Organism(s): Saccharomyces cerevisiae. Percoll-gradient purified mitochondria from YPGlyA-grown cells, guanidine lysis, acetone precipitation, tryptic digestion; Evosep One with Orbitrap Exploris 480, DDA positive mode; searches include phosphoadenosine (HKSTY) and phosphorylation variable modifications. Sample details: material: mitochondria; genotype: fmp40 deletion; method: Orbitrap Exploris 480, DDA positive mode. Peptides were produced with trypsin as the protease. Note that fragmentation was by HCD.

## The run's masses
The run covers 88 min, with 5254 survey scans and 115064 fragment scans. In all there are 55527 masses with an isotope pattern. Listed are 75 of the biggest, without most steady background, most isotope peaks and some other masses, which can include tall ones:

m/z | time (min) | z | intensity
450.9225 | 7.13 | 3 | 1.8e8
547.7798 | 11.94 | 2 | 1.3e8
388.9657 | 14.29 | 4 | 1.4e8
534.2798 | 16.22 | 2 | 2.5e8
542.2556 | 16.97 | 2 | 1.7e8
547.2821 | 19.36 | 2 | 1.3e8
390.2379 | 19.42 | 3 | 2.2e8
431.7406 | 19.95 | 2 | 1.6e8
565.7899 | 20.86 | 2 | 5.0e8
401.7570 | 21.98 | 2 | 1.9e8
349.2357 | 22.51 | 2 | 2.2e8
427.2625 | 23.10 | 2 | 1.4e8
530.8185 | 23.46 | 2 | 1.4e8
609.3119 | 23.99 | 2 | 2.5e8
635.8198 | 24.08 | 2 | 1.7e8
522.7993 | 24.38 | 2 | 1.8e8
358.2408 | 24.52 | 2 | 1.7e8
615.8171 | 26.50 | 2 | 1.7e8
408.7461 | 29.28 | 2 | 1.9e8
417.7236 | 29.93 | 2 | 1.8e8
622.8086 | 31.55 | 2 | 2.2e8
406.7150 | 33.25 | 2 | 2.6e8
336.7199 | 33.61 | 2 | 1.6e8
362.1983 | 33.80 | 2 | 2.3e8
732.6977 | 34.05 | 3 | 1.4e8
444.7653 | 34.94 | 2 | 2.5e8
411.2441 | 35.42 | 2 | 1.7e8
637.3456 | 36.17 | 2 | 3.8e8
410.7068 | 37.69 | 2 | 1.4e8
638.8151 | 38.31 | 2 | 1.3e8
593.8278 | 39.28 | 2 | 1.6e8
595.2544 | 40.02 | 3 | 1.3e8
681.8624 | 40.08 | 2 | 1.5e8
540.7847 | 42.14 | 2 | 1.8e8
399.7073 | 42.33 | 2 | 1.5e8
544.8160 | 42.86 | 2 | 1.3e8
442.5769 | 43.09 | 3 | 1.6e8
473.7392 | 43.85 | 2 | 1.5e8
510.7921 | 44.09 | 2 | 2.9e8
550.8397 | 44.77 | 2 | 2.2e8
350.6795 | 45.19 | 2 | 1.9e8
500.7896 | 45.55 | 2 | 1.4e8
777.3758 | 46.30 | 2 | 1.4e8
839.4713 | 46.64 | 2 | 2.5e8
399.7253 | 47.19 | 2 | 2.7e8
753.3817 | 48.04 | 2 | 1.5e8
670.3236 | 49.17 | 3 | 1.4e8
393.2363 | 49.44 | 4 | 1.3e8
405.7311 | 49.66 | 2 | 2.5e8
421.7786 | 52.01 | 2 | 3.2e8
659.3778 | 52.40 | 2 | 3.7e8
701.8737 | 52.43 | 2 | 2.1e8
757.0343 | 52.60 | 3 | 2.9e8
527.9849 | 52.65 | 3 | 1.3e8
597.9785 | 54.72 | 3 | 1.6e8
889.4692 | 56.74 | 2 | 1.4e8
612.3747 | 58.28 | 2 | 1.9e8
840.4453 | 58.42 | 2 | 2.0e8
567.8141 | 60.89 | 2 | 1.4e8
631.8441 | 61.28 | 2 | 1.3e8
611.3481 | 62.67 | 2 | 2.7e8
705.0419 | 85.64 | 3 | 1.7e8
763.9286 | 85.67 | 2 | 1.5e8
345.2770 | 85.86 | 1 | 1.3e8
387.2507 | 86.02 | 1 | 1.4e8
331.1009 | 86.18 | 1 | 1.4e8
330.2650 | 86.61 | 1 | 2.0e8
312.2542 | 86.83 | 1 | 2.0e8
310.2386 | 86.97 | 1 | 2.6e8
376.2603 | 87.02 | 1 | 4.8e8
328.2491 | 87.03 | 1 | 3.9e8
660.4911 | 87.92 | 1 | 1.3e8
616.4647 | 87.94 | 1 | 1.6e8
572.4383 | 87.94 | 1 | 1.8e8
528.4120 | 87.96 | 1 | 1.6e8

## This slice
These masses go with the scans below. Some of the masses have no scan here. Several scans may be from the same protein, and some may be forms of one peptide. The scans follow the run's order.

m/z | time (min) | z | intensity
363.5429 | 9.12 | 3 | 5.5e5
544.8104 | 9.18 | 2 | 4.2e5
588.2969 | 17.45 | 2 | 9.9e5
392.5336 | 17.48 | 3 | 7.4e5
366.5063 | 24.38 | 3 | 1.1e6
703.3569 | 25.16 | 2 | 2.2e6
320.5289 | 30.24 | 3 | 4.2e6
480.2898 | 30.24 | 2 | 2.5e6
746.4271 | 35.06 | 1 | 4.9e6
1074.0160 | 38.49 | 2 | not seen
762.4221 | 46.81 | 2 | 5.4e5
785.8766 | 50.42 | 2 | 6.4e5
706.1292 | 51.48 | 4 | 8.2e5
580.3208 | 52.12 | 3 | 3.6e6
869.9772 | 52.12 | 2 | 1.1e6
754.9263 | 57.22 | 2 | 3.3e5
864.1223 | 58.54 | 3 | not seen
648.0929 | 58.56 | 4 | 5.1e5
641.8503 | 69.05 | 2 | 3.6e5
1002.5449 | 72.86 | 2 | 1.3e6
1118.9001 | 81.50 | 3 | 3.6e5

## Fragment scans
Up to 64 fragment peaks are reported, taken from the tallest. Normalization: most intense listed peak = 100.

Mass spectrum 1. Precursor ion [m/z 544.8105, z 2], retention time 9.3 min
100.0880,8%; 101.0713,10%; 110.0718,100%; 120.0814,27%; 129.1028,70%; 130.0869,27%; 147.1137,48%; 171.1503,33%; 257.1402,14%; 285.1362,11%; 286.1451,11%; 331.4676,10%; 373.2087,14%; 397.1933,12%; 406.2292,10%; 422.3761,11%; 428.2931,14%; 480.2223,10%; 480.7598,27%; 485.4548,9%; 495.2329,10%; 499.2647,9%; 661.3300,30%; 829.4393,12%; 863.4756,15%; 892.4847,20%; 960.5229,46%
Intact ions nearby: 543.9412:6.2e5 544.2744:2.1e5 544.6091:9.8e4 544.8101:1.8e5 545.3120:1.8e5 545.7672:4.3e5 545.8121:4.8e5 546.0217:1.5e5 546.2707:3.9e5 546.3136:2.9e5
Peaks accounted for:
- 129.1028: y1-H2O
- 130.0869: y1-NH3
- 147.1137: y1
- 428.2931: y4
- 480.7598: y9++
- 661.3300: b6
- 829.4393: b8
- 863.4756: y8
- 960.5229: y9
Best candidate: KPGYTNPALK, high, 90%
Source protein: Mitochondrial import inner membrane translocase subunit TIM54 (TIM54, P47045)

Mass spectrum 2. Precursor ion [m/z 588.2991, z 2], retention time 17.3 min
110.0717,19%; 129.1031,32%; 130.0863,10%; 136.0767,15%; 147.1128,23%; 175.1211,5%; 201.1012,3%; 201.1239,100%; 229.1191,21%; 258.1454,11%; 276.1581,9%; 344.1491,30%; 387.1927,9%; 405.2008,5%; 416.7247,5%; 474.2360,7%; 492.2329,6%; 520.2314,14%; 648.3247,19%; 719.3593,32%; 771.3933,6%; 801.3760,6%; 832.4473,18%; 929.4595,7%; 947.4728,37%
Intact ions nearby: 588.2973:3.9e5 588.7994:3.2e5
Peaks accounted for:
- 129.1031: y1-H2O
- 130.0863: y1-NH3
- 147.1128: y1
- 201.1239: a2
- 229.1191: b2
- 258.1454: y2-H2O
- 276.1581: y2
- 344.1491: b3
- 387.1927: y3-H2O
- 405.2008: y3
- 416.7247: y7++
- 474.2360: y8++
- 520.2314: y4
- 648.3247: y5
- 719.3593: y6
- 771.3933: b7
- 832.4473: y7
- 929.4595: y8-H2O
- 947.4728: y8
Best candidate: DIDLAKDEEK, very high, 99%
Source protein: Mitochondrial import inner membrane translocase subunit TIM54 (TIM54, P47045)

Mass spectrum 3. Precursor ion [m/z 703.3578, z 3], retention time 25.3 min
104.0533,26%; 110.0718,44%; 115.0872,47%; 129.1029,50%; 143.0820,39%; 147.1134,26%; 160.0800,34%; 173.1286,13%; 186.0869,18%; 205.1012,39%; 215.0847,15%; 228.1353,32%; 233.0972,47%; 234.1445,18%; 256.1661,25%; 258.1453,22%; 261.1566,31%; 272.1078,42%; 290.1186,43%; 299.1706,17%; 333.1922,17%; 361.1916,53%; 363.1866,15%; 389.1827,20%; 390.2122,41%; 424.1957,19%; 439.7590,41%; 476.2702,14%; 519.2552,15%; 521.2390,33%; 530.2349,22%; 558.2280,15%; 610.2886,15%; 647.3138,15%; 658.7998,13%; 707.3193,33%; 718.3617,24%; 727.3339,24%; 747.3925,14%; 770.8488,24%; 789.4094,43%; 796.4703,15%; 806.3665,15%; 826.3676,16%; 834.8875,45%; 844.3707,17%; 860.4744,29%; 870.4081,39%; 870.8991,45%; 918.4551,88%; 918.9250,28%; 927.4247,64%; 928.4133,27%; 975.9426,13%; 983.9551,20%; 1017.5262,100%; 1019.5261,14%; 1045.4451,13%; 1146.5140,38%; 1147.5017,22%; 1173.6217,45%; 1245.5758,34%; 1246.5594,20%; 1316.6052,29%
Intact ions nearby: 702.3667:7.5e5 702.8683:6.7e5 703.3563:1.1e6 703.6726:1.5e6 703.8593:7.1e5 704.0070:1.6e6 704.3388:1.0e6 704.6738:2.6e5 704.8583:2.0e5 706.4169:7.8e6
Peaks accounted for:
- 104.0533: M immonium
- 129.1029: y1-H2O
- 147.1134: y1
- 234.1445: y2
- 256.1661: int. GVV
- 258.1453: int. TGV
- 272.1078: int. MTG-H2O
- 290.1186: int. MTG
- 361.1916: int. KMT
- 363.1866: y3
- 389.1827: int. MTGV
- 476.2702: y4
- 718.3617: y6
- 789.4094: y7
- 918.4551: y8
- 1017.5262: y9
- 1173.6217: y11
Best candidate: TGSTEPKMTGVVEANQIESK picked at isotope +2, high, 90%
Source protein: Mitochondrial import inner membrane translocase subunit TIM54 (TIM54, P47045)

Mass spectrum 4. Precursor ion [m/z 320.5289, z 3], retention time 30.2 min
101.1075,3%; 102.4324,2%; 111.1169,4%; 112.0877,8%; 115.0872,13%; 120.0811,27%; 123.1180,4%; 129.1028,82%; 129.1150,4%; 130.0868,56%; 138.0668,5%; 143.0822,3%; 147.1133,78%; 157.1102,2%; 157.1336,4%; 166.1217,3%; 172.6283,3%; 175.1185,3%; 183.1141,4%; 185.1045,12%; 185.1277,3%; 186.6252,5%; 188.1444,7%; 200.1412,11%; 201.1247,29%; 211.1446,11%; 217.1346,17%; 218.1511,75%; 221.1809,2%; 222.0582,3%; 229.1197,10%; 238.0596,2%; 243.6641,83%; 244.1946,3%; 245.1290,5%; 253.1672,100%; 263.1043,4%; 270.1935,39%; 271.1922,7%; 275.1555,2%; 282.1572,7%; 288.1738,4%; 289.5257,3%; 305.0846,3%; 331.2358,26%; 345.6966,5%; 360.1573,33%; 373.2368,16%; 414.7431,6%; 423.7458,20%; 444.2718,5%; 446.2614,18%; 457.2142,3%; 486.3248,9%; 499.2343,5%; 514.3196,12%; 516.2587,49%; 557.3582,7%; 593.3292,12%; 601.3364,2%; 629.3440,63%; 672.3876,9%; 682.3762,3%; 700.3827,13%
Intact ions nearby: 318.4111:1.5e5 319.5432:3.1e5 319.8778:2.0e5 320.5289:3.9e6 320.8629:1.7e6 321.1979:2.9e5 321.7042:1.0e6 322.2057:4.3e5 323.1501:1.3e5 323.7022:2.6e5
Peaks accounted for:
- 101.1075: K immonium
- 112.0877: R-NH3 immonium
- 120.0811: F immonium
- 129.1028: y1-H2O
- 129.1150: R immonium
- 130.0868: y1-NH3
- 147.1133: y1
- 157.1336: int. IA-CO
- 166.1217: y3++
- 185.1277: int. IA
- 200.1412: y2-H2O
- 201.1247: y2-NH3
- 217.1346: int. PF-CO
- 218.1511: y2
- 229.1197: int. DI
- 245.1290: int. PF
- 253.1672: b2-NH3
- 263.1043: int. FD
- 270.1935: b2
- 331.2358: y3
- 345.6966: y6++
- 360.1573: int. PFD
- 414.7431: y7-H2O++
- 423.7458: y7++
- 446.2614: y4
- 486.3248: a4
- 514.3196: b4
- 516.2587: int. RPFD
- 593.3292: y5
- 629.3440: b5
Best candidate: IRPFDIAK, very high, 99%
Source protein: Mitochondrial import inner membrane translocase subunit TIM54 (TIM54, P47045)

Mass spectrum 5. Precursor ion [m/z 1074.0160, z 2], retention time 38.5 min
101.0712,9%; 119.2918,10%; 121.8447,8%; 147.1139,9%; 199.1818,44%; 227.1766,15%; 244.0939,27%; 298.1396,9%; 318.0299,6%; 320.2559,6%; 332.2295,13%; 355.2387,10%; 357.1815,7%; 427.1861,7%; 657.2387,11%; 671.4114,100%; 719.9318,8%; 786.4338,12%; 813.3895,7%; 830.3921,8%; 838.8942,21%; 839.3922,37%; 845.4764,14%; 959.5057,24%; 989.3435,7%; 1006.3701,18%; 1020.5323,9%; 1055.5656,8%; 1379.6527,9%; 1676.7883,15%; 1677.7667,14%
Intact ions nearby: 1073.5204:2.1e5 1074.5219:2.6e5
Peaks accounted for:
- 101.0712: Q immonium
- 147.1139: y1
- 199.1818: a2
- 227.1766: b2
- 244.0939: int. QD
- 298.1396: int. PAE
- 332.2295: y3
- 355.2387: b3
- 357.1815: int. IQD
- 427.1861: int. PAEE
- 657.2387: int. PAEEDD
- 671.4114: y6
- 786.4338: y7
- 830.3921: y15-NH3++
- 838.8942: y15++
- 839.3922: y15++ isotope
- 1020.5323: y9
- 1379.6527: y12
- 1676.7883: y15
Best candidate: IIQDPAEEDDSFDPEIGKK picked at isotope +1, very high, 98%
Source protein: Mitochondrial import inner membrane translocase subunit TIM54 (TIM54, P47045)

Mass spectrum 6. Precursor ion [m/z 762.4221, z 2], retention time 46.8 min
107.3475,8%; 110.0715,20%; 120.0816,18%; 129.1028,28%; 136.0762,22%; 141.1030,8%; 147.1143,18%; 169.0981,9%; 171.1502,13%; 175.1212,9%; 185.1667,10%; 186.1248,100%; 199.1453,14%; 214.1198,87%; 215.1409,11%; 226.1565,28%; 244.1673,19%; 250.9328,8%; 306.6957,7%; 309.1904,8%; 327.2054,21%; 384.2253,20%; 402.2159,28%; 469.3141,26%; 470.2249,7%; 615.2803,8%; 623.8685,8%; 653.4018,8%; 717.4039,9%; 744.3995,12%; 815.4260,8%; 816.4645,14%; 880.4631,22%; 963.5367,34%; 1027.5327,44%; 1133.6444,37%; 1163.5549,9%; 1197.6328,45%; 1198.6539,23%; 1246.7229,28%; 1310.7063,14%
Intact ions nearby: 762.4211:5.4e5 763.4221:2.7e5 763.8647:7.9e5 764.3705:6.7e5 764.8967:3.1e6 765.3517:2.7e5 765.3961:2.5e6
Peaks accounted for:
- 120.0816: F immonium
- 129.1028: y1-H2O
- 136.0762: Y immonium
- 147.1143: y1
- 186.1248: a2
- 214.1198: b2
- 226.1565: y2-H2O
- 244.1673: y2
- 309.1904: b3-H2O
- 327.2054: b3
- 384.2253: b4
- 469.3141: y4
- 653.4018: y6-CH4SO
- 717.4039: y6
- 816.4645: y7-CH4SO
- 880.4631: y7
- 963.5367: y8-CH4SO
- 1027.5327: y8
- 1133.6444: y10-CH4SO
- 1197.6328: y10
- 1246.7229: y11-CH4SO
- 1310.7063: y11
Best candidate: NVIGIFYTM[+15.9949]PKPK, very high, 99%
Source protein: Mitochondrial import inner membrane translocase subunit TIM54 (TIM54, P47045)

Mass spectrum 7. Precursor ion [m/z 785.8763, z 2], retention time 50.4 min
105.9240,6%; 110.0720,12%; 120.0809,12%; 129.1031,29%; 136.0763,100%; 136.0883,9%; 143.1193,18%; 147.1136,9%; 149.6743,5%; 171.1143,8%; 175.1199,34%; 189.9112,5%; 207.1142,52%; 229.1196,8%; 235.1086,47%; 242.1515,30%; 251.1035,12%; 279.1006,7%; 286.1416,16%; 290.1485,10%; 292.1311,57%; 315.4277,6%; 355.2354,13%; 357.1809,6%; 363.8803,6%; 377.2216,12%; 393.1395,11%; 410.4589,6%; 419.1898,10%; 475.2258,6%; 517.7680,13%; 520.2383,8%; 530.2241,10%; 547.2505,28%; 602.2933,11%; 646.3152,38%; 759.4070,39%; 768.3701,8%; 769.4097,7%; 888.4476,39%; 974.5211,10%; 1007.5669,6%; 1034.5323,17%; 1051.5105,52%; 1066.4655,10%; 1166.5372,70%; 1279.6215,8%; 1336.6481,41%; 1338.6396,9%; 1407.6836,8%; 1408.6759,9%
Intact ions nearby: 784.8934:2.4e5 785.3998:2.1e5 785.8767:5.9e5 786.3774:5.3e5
Peaks accounted for:
- 136.0763: Y immonium
- 143.1193: int. GL-CO
- 171.1143: int. GL
- 175.1199: y1
- 207.1142: a2
- 229.1196: int. LD
- 235.1086: b2
- 242.1515: int. AGL
- 251.1035: int. DY-CO
- 279.1006: int. DY
- 286.1416: int. GLD
- 290.1485: y2
- 292.1311: b3
- 357.1809: int. VQE
- 419.1898: y3
- 520.2383: b5
- 530.2241: y4-NH3
- 547.2505: y4
- 646.3152: y5
- 759.4070: y6
- 888.4476: y7
- 1051.5105: y8
- 1166.5372: y9
- 1279.6215: y10
- 1336.6481: y11
- 1407.6836: y12
- 1408.6759: y12 isotope
Best candidate: YAGLDYELVQEDR, very high, 99%
Source protein: Mitochondrial import inner membrane translocase subunit TIM54 (TIM54, P47045)

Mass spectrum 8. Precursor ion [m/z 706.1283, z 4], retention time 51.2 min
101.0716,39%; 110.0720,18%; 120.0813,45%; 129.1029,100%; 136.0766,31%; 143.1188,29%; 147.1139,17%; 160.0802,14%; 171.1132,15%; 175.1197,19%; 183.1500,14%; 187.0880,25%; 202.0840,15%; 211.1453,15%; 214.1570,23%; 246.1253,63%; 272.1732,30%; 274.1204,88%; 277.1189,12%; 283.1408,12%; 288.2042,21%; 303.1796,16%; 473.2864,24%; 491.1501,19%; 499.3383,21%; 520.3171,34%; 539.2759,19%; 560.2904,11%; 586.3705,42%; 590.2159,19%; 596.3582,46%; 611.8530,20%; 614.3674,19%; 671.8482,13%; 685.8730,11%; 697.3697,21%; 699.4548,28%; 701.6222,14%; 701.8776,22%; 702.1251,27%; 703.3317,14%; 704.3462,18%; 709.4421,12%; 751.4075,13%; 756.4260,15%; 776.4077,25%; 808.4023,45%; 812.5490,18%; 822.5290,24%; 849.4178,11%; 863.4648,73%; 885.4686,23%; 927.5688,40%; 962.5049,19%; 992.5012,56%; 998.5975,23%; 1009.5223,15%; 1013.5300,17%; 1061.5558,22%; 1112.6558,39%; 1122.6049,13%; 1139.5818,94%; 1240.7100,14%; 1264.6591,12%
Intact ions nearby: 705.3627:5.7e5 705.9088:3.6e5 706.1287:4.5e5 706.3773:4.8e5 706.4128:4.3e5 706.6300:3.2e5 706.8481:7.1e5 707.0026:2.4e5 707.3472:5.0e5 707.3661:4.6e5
Peaks accounted for:
- 101.0716: a1
- 110.0720: H immonium
- 175.1197: y1
- 214.1570: a2
- 272.1732: y2
- 499.3383: y4
- 539.2759: y14+++
- 596.3582: y5-H2O
- 614.3674: y5
- 701.6222: precursor-H2O++++
- 701.8776: precursor-NH3++++
- 702.1251: precursor-NH3++++ isotope
- 703.3317: y12++
- 751.4075: b7
- 776.4077: y14-CH4SO++
- 808.4023: y14++
- 849.4178: b8-NH3
- 962.5049: b9-NH3
- 1061.5558: b10-NH3
Best candidate: QILSHATDLVKPLAEESM[+15.9949]EVDKVPR, high, 90%
Source protein: Mitochondrial import inner membrane translocase subunit TIM54 (TIM54, P47045)

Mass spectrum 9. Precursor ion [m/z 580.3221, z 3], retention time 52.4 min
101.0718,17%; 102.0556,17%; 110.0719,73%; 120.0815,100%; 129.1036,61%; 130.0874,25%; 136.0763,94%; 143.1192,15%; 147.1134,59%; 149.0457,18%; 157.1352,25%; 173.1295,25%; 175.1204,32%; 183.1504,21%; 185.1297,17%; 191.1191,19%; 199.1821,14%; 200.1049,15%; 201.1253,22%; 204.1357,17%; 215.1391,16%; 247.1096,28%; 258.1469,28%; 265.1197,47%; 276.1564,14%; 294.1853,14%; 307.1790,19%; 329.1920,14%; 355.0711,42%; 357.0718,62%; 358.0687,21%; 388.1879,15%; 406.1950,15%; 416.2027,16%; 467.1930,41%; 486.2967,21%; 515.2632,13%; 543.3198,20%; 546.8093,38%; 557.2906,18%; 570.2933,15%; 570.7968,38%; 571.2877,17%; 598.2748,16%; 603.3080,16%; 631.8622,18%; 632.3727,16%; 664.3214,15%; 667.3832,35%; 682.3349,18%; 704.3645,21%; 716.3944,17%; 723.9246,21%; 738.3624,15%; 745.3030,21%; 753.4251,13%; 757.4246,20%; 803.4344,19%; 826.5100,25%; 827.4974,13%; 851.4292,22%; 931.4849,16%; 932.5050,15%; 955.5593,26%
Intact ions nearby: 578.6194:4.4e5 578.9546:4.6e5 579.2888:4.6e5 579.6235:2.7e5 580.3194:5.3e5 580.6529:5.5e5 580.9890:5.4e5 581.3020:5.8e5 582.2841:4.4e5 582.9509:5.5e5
Peaks accounted for:
- 102.0556: a1
- 110.0719: H immonium
- 129.1036: y1-H2O
- 130.0874: y1-NH3
- 136.0763: Y immonium
- 147.1134: y1
- 258.1469: y2-H2O
- 265.1197: a2
- 276.1564: y2
- 388.1879: b3-H2O
- 406.1950: b3
- 486.2967: y4
- 543.3198: y5
- 546.8093: y10++
- 631.8622: y12++
- 667.3832: y13++
- 723.9246: y14++
- 826.5100: y8
- 955.5593: y9
Best candidate: EYIAGIHEGLLGPIEK, very high, 99%
Source protein: Mitochondrial import inner membrane translocase subunit TIM54 (TIM54, P47045)

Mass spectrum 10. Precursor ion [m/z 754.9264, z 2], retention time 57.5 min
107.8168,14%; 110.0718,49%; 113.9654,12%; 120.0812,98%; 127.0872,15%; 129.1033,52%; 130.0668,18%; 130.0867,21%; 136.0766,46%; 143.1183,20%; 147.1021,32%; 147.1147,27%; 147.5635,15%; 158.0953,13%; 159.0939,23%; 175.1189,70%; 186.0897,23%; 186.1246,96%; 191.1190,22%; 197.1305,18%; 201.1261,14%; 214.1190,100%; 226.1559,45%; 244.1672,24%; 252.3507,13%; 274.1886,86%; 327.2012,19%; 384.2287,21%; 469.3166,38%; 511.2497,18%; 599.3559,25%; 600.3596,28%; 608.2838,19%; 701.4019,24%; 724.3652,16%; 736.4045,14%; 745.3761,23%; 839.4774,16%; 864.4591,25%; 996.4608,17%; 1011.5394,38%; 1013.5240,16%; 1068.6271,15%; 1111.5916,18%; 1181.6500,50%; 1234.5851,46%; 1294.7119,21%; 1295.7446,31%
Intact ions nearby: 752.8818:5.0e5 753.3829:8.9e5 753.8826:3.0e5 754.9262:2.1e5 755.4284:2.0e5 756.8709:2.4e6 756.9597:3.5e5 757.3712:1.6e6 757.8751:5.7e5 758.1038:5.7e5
Peaks accounted for:
- 120.0812: F immonium
- 129.1033: y1-H2O
- 130.0867: y1-NH3
- 136.0766: Y immonium
- 147.1147: y1
- 186.1246: a2
- 214.1190: b2
- 226.1559: y2-H2O
- 244.1672: y2
- 327.2012: b3
- 384.2287: b4
- 469.3166: y4
- 600.3596: y5
- 701.4019: y6
- 864.4591: y7
- 1011.5394: y8
- 1181.6500: y10
- 1294.7119: y11
Best candidate: NVIGIFYTMPKPK picked at isotope +1, very high, 99%
Source protein: Mitochondrial import inner membrane translocase subunit TIM54 (TIM54, P47045)

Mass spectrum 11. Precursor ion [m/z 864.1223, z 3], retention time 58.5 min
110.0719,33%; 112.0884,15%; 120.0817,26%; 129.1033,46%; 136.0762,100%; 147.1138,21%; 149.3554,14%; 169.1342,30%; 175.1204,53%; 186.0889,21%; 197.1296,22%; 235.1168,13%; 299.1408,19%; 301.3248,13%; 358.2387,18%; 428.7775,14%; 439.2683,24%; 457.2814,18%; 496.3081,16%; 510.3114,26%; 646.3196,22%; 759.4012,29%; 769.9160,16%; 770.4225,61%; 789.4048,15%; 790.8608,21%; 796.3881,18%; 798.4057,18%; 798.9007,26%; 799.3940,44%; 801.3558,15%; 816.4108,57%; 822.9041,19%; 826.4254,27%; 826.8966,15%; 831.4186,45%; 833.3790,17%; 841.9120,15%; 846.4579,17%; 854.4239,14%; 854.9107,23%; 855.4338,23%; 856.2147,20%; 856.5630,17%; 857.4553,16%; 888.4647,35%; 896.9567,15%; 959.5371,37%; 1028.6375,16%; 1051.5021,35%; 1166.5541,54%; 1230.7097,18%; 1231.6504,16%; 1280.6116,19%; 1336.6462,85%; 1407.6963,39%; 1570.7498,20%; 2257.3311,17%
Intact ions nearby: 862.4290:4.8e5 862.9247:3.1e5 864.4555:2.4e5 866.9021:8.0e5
Peaks accounted for:
- 112.0884: R-NH3 immonium
- 136.0762: Y immonium
- 175.1204: y1
- 428.7775: b7++
- 510.3114: b8++
- 646.3196: y5
- 759.4012: y6
- 769.9160: b13++
- 770.4225: b13++ isotope
- 856.5630: b7
- 888.4647: y7
- 1051.5021: y8
- 1166.5541: y9
- 1336.6462: y11
- 1407.6963: y12
- 1570.7498: y13
Best candidate: RYVKPVLYYAGLDYELVQEDR picked at isotope +1, high, 90%
Source protein: Mitochondrial import inner membrane translocase subunit TIM54 (TIM54, P47045)

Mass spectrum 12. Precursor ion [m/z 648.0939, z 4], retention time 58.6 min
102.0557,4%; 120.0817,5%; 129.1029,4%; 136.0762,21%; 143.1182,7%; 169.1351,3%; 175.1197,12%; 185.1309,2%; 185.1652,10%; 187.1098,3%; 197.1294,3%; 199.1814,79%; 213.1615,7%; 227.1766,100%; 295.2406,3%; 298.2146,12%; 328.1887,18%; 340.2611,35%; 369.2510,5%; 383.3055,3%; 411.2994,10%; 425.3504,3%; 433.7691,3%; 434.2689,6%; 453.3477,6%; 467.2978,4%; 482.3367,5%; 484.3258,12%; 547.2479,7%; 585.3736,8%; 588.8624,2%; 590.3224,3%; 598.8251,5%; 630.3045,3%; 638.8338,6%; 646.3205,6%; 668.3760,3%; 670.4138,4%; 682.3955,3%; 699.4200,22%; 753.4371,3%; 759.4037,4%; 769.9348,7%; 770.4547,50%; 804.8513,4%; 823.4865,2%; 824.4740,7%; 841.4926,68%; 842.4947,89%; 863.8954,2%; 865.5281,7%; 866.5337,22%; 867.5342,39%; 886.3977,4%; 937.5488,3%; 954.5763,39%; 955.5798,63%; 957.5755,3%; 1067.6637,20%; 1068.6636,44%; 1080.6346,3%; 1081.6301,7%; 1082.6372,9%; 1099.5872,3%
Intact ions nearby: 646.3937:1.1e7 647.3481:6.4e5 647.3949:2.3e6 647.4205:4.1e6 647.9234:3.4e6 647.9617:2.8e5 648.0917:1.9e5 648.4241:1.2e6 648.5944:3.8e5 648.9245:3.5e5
Relative to scan 7, the neutral mass is about 1018.61 Da heavier. Shared peaks include that scan's y1, y4, y5 and y6.
Peaks accounted for:
- 102.0557: E immonium
- 136.0762: Y immonium
- 175.1197: y1
- 547.2479: y4
- 646.3205: y5
- 759.4037: y6
- 769.9348: b13++
Best candidate: RYVKPVLYYAGLDYELVQEDR, high, 90%
Source protein: Mitochondrial import inner membrane translocase subunit TIM54 (TIM54, P47045)

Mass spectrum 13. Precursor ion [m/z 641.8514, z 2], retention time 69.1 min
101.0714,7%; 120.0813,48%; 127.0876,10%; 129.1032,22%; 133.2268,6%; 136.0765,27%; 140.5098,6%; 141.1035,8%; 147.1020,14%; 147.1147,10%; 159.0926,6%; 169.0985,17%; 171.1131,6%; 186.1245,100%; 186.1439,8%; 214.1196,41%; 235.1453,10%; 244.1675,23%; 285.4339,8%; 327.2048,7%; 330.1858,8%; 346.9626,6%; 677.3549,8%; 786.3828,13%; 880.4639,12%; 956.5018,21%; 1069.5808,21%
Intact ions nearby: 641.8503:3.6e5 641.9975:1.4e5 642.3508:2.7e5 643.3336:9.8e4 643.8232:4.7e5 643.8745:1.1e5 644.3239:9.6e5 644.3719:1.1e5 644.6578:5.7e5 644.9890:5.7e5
Relative to scan 6, the neutral mass is about 241.14 Da lighter. Recurring here: scan 6's b2, b3, y1 and y2. Shifted by that mass: that scan's y8 to 786.3828 (y6 here), y10 to 956.5018 (y8 here), y11 to 1069.5808 (y9 here).
Peaks accounted for:
- 120.0813: F immonium
- 129.1032: y1-H2O
- 136.0765: Y immonium
- 147.1147: y1
- 171.1131: int. IG
- 186.1245: a2
- 214.1196: b2
- 244.1675: y2
- 327.2048: b3
- 786.3828: y6
- 956.5018: y8
- 1069.5808: y9
Best candidate: NVIGIFYTMPK, very high, 99%
Source protein: Mitochondrial import inner membrane translocase subunit TIM54 (TIM54, P47045)

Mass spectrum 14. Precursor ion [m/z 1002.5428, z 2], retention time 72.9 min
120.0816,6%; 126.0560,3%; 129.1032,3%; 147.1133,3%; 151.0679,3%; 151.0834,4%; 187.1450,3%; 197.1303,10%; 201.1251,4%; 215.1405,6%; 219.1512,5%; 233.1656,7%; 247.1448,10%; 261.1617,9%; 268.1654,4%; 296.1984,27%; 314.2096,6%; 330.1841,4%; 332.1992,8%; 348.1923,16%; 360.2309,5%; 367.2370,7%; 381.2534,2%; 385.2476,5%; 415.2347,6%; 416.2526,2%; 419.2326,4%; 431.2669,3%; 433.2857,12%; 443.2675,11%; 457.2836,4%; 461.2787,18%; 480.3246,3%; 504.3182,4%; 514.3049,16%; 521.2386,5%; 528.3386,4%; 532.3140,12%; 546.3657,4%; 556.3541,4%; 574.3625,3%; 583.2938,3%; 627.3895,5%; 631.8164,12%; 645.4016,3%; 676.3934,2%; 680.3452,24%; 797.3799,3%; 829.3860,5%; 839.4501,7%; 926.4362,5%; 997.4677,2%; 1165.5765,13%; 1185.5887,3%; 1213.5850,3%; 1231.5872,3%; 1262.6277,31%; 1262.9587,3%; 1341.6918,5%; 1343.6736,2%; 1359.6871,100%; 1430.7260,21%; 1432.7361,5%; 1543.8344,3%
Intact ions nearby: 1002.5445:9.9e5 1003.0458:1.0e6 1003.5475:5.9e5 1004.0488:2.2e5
Peaks accounted for:
- 120.0816: F immonium
- 129.1032: y1-H2O
- 147.1133: y1
- 187.1450: a2
- 197.1303: b2-H2O
- 201.1251: int. TV
- 215.1405: b2
- 219.1512: int. VF-CO
- 233.1656: int. FI-CO
- 247.1448: int. VF
- 261.1617: int. FI
- 296.1984: b3-H2O
- 314.2096: b3
- 330.1841: int. TVF-H2O
- 332.1992: int. FIA
- 348.1923: int. TVF
- 360.2309: int. VFI
- 416.2526: y4-H2O
- 431.2669: int. VFIA
- 433.2857: a4
- 443.2675: b4-H2O
- 461.2787: b4
- 521.2386: int. PPPND
- 546.3657: a5
- 556.3541: b5-H2O
- 574.3625: b5
- 583.2938: y10++
- 627.3895: b6-H2O
- 631.8164: y11++
- 645.4016: b6
- 676.3934: y6
- 680.3452: y12++
- 839.4501: y7
- 1165.5765: y10
- 1262.6277: y11
- 1359.6871: y12
- 1430.7260: y13
Best candidate: ITVFIAPPPNDYLESSLK, very high, 99%
Source protein: Mitochondrial import inner membrane translocase subunit TIM54 (TIM54, P47045)

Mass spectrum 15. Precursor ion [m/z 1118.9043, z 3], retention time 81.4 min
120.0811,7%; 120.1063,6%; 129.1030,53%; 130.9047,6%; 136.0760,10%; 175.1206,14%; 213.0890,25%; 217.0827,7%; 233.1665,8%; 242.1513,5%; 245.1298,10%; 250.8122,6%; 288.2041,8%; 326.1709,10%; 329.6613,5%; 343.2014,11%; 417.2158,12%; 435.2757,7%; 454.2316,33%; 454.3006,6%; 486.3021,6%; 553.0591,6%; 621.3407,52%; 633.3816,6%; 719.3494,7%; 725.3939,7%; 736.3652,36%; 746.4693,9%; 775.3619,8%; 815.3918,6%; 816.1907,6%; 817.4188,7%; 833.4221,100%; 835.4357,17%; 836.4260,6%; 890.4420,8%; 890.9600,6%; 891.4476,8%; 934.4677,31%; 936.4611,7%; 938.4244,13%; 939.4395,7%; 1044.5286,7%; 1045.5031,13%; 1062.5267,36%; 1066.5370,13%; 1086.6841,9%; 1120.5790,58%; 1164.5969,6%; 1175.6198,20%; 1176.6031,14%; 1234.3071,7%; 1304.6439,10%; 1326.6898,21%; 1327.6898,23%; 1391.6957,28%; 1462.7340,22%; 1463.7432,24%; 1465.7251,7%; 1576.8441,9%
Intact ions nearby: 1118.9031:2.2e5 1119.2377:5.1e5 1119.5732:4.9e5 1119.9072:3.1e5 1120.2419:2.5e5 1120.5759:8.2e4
Peaks accounted for:
- 120.0811: F immonium
- 136.0760: Y immonium
- 175.1206: y1
- 213.0890: int. PD
- 217.0827: int. SE
- 233.1665: a2
- 242.1513: int. LQ
- 245.1298: int. PF
- 288.2041: y2
- 326.1709: int. PDL
- 343.2014: int. LQT
- 417.2158: y7++
- 435.2757: y3
- 454.2316: int. PDLQ
- 486.3021: b4
- 621.3407: y5
- 633.3816: b5
- 719.3494: y6-NH3
- 736.3652: y6
- 746.4693: b6
- 817.4188: b14-H2O++
- 833.4221: y7
- 890.4420: b15++
- 934.4677: y8
- 1044.5286: y9-H2O
- 1045.5031: y9-NH3
- 1062.5267: y9
- 1175.6198: y10
- 1304.6439: y11
- 1326.6898: b11
- 1327.6898: b11 isotope
- 1391.6957: y12
- 1462.7340: y13
- 1463.7432: y13 isotope
Best candidate: FLKPFISSDQYPDLQIASELQTPN[+0.9840]GEFIR, very high, 98%
Source protein: Mitochondrial import inner membrane translocase subunit TIM54 (TIM54, P47045)

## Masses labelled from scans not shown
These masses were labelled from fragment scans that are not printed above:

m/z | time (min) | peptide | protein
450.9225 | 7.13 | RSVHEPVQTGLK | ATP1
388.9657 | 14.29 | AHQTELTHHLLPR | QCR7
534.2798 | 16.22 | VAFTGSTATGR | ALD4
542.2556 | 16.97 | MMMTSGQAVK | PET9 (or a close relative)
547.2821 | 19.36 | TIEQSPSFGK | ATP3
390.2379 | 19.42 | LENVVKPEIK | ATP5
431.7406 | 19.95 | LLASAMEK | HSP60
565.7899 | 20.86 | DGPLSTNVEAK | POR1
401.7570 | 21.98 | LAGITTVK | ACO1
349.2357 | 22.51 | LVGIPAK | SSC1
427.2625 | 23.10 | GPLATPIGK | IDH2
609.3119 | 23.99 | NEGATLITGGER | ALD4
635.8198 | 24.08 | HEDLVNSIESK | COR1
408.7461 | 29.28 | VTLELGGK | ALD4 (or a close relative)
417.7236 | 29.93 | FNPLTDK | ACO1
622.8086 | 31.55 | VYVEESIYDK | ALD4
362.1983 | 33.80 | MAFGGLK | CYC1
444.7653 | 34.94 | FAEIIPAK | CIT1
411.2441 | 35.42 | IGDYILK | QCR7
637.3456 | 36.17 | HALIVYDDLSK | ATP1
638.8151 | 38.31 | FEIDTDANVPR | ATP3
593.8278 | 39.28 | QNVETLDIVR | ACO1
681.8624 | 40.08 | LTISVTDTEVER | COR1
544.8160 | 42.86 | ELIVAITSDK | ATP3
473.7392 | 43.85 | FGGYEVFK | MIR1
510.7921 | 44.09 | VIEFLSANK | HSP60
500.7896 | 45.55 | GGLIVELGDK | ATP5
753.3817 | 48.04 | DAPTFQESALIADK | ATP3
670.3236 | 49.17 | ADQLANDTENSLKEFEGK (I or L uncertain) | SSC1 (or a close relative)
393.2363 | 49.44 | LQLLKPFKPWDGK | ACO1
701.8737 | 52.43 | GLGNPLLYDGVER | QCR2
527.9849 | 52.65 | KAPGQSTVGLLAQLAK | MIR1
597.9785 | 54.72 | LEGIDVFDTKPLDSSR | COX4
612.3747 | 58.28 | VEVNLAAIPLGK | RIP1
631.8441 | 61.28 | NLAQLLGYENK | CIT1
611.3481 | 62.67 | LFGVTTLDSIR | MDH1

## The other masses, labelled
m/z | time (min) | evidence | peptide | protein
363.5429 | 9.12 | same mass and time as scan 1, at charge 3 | KPGYTNPALK | TIM54
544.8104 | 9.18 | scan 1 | KPGYTNPALK | TIM54
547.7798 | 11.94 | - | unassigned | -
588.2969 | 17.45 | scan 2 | DIDLAKDEEK | TIM54
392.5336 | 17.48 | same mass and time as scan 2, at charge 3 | DIDLAKDEEK | TIM54
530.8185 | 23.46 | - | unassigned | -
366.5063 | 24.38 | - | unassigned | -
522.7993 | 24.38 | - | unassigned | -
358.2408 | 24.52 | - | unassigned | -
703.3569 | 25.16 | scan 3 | TGSTEPKMTGVVEANQIESK picked at isotope +2 | TIM54
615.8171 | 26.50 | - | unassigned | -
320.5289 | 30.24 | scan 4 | IRPFDIAK | TIM54
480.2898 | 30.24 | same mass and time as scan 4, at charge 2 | IRPFDIAK | TIM54
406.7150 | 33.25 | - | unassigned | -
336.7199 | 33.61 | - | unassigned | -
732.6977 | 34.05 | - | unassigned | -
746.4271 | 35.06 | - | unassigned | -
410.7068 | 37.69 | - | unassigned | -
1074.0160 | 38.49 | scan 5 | IIQDPAEEDDSFDPEIGKK picked at isotope +1 | TIM54
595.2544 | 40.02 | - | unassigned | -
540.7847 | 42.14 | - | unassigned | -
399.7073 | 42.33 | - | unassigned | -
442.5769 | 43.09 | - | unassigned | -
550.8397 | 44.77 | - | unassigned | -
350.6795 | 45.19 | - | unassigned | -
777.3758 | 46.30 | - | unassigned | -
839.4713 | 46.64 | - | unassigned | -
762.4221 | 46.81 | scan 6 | NVIGIFYTM[+15.9949]PKPK | TIM54
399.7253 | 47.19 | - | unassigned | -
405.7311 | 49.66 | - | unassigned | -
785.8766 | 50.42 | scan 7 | YAGLDYELVQEDR | TIM54
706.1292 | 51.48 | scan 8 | QILSHATDLVKPLAEESM[+15.9949]EVDKVPR | TIM54
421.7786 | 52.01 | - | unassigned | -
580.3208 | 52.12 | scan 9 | EYIAGIHEGLLGPIEK | TIM54
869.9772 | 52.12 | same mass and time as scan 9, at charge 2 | EYIAGIHEGLLGPIEK | TIM54
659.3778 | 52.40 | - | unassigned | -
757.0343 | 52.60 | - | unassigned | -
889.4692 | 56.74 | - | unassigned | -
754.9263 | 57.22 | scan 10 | NVIGIFYTMPKPK picked at isotope +1 | TIM54
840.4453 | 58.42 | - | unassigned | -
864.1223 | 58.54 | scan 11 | RYVKPVLYYAGLDYELVQEDR picked at isotope +1 | TIM54
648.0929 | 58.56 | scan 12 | RYVKPVLYYAGLDYELVQEDR | TIM54
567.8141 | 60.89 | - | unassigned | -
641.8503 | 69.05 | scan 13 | NVIGIFYTMPK | TIM54
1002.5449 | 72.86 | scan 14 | ITVFIAPPPNDYLESSLK | TIM54
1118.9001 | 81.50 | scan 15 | FLKPFISSDQYPDLQIASELQTPN[+0.9840]GEFIR | TIM54
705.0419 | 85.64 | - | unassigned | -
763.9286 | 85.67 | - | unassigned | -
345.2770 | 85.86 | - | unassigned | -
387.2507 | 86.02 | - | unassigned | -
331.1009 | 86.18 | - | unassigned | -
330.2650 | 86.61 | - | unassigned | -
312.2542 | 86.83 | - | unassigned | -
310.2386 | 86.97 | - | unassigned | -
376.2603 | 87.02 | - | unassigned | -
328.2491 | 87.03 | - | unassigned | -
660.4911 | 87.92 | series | probably a PEG-type polymer or detergent, in a series 44.026 Da apart in neutral mass | -
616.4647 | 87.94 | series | probably a PEG-type polymer or detergent, in a series 44.026 Da apart in neutral mass | -
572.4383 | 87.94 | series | probably a PEG-type polymer or detergent, in a series 44.026 Da apart in neutral mass | -
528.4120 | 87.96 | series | probably a PEG-type polymer or detergent, in a series 44.026 Da apart in neutral mass | -

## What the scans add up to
- Scans 1, 2, 3, 4, 5, 6, 7, 8, 9, 10, 11, 12, 13, 14 and 15: 13 peptides of Mitochondrial import inner membrane translocase subunit TIM54 (TIM54, P47045). These scans cover residues 15-24, 61-85, 87-104, 108-128, 183-201, 210-222, 250-265, 269-288, 329-357 and 415-432 of its 478 residues.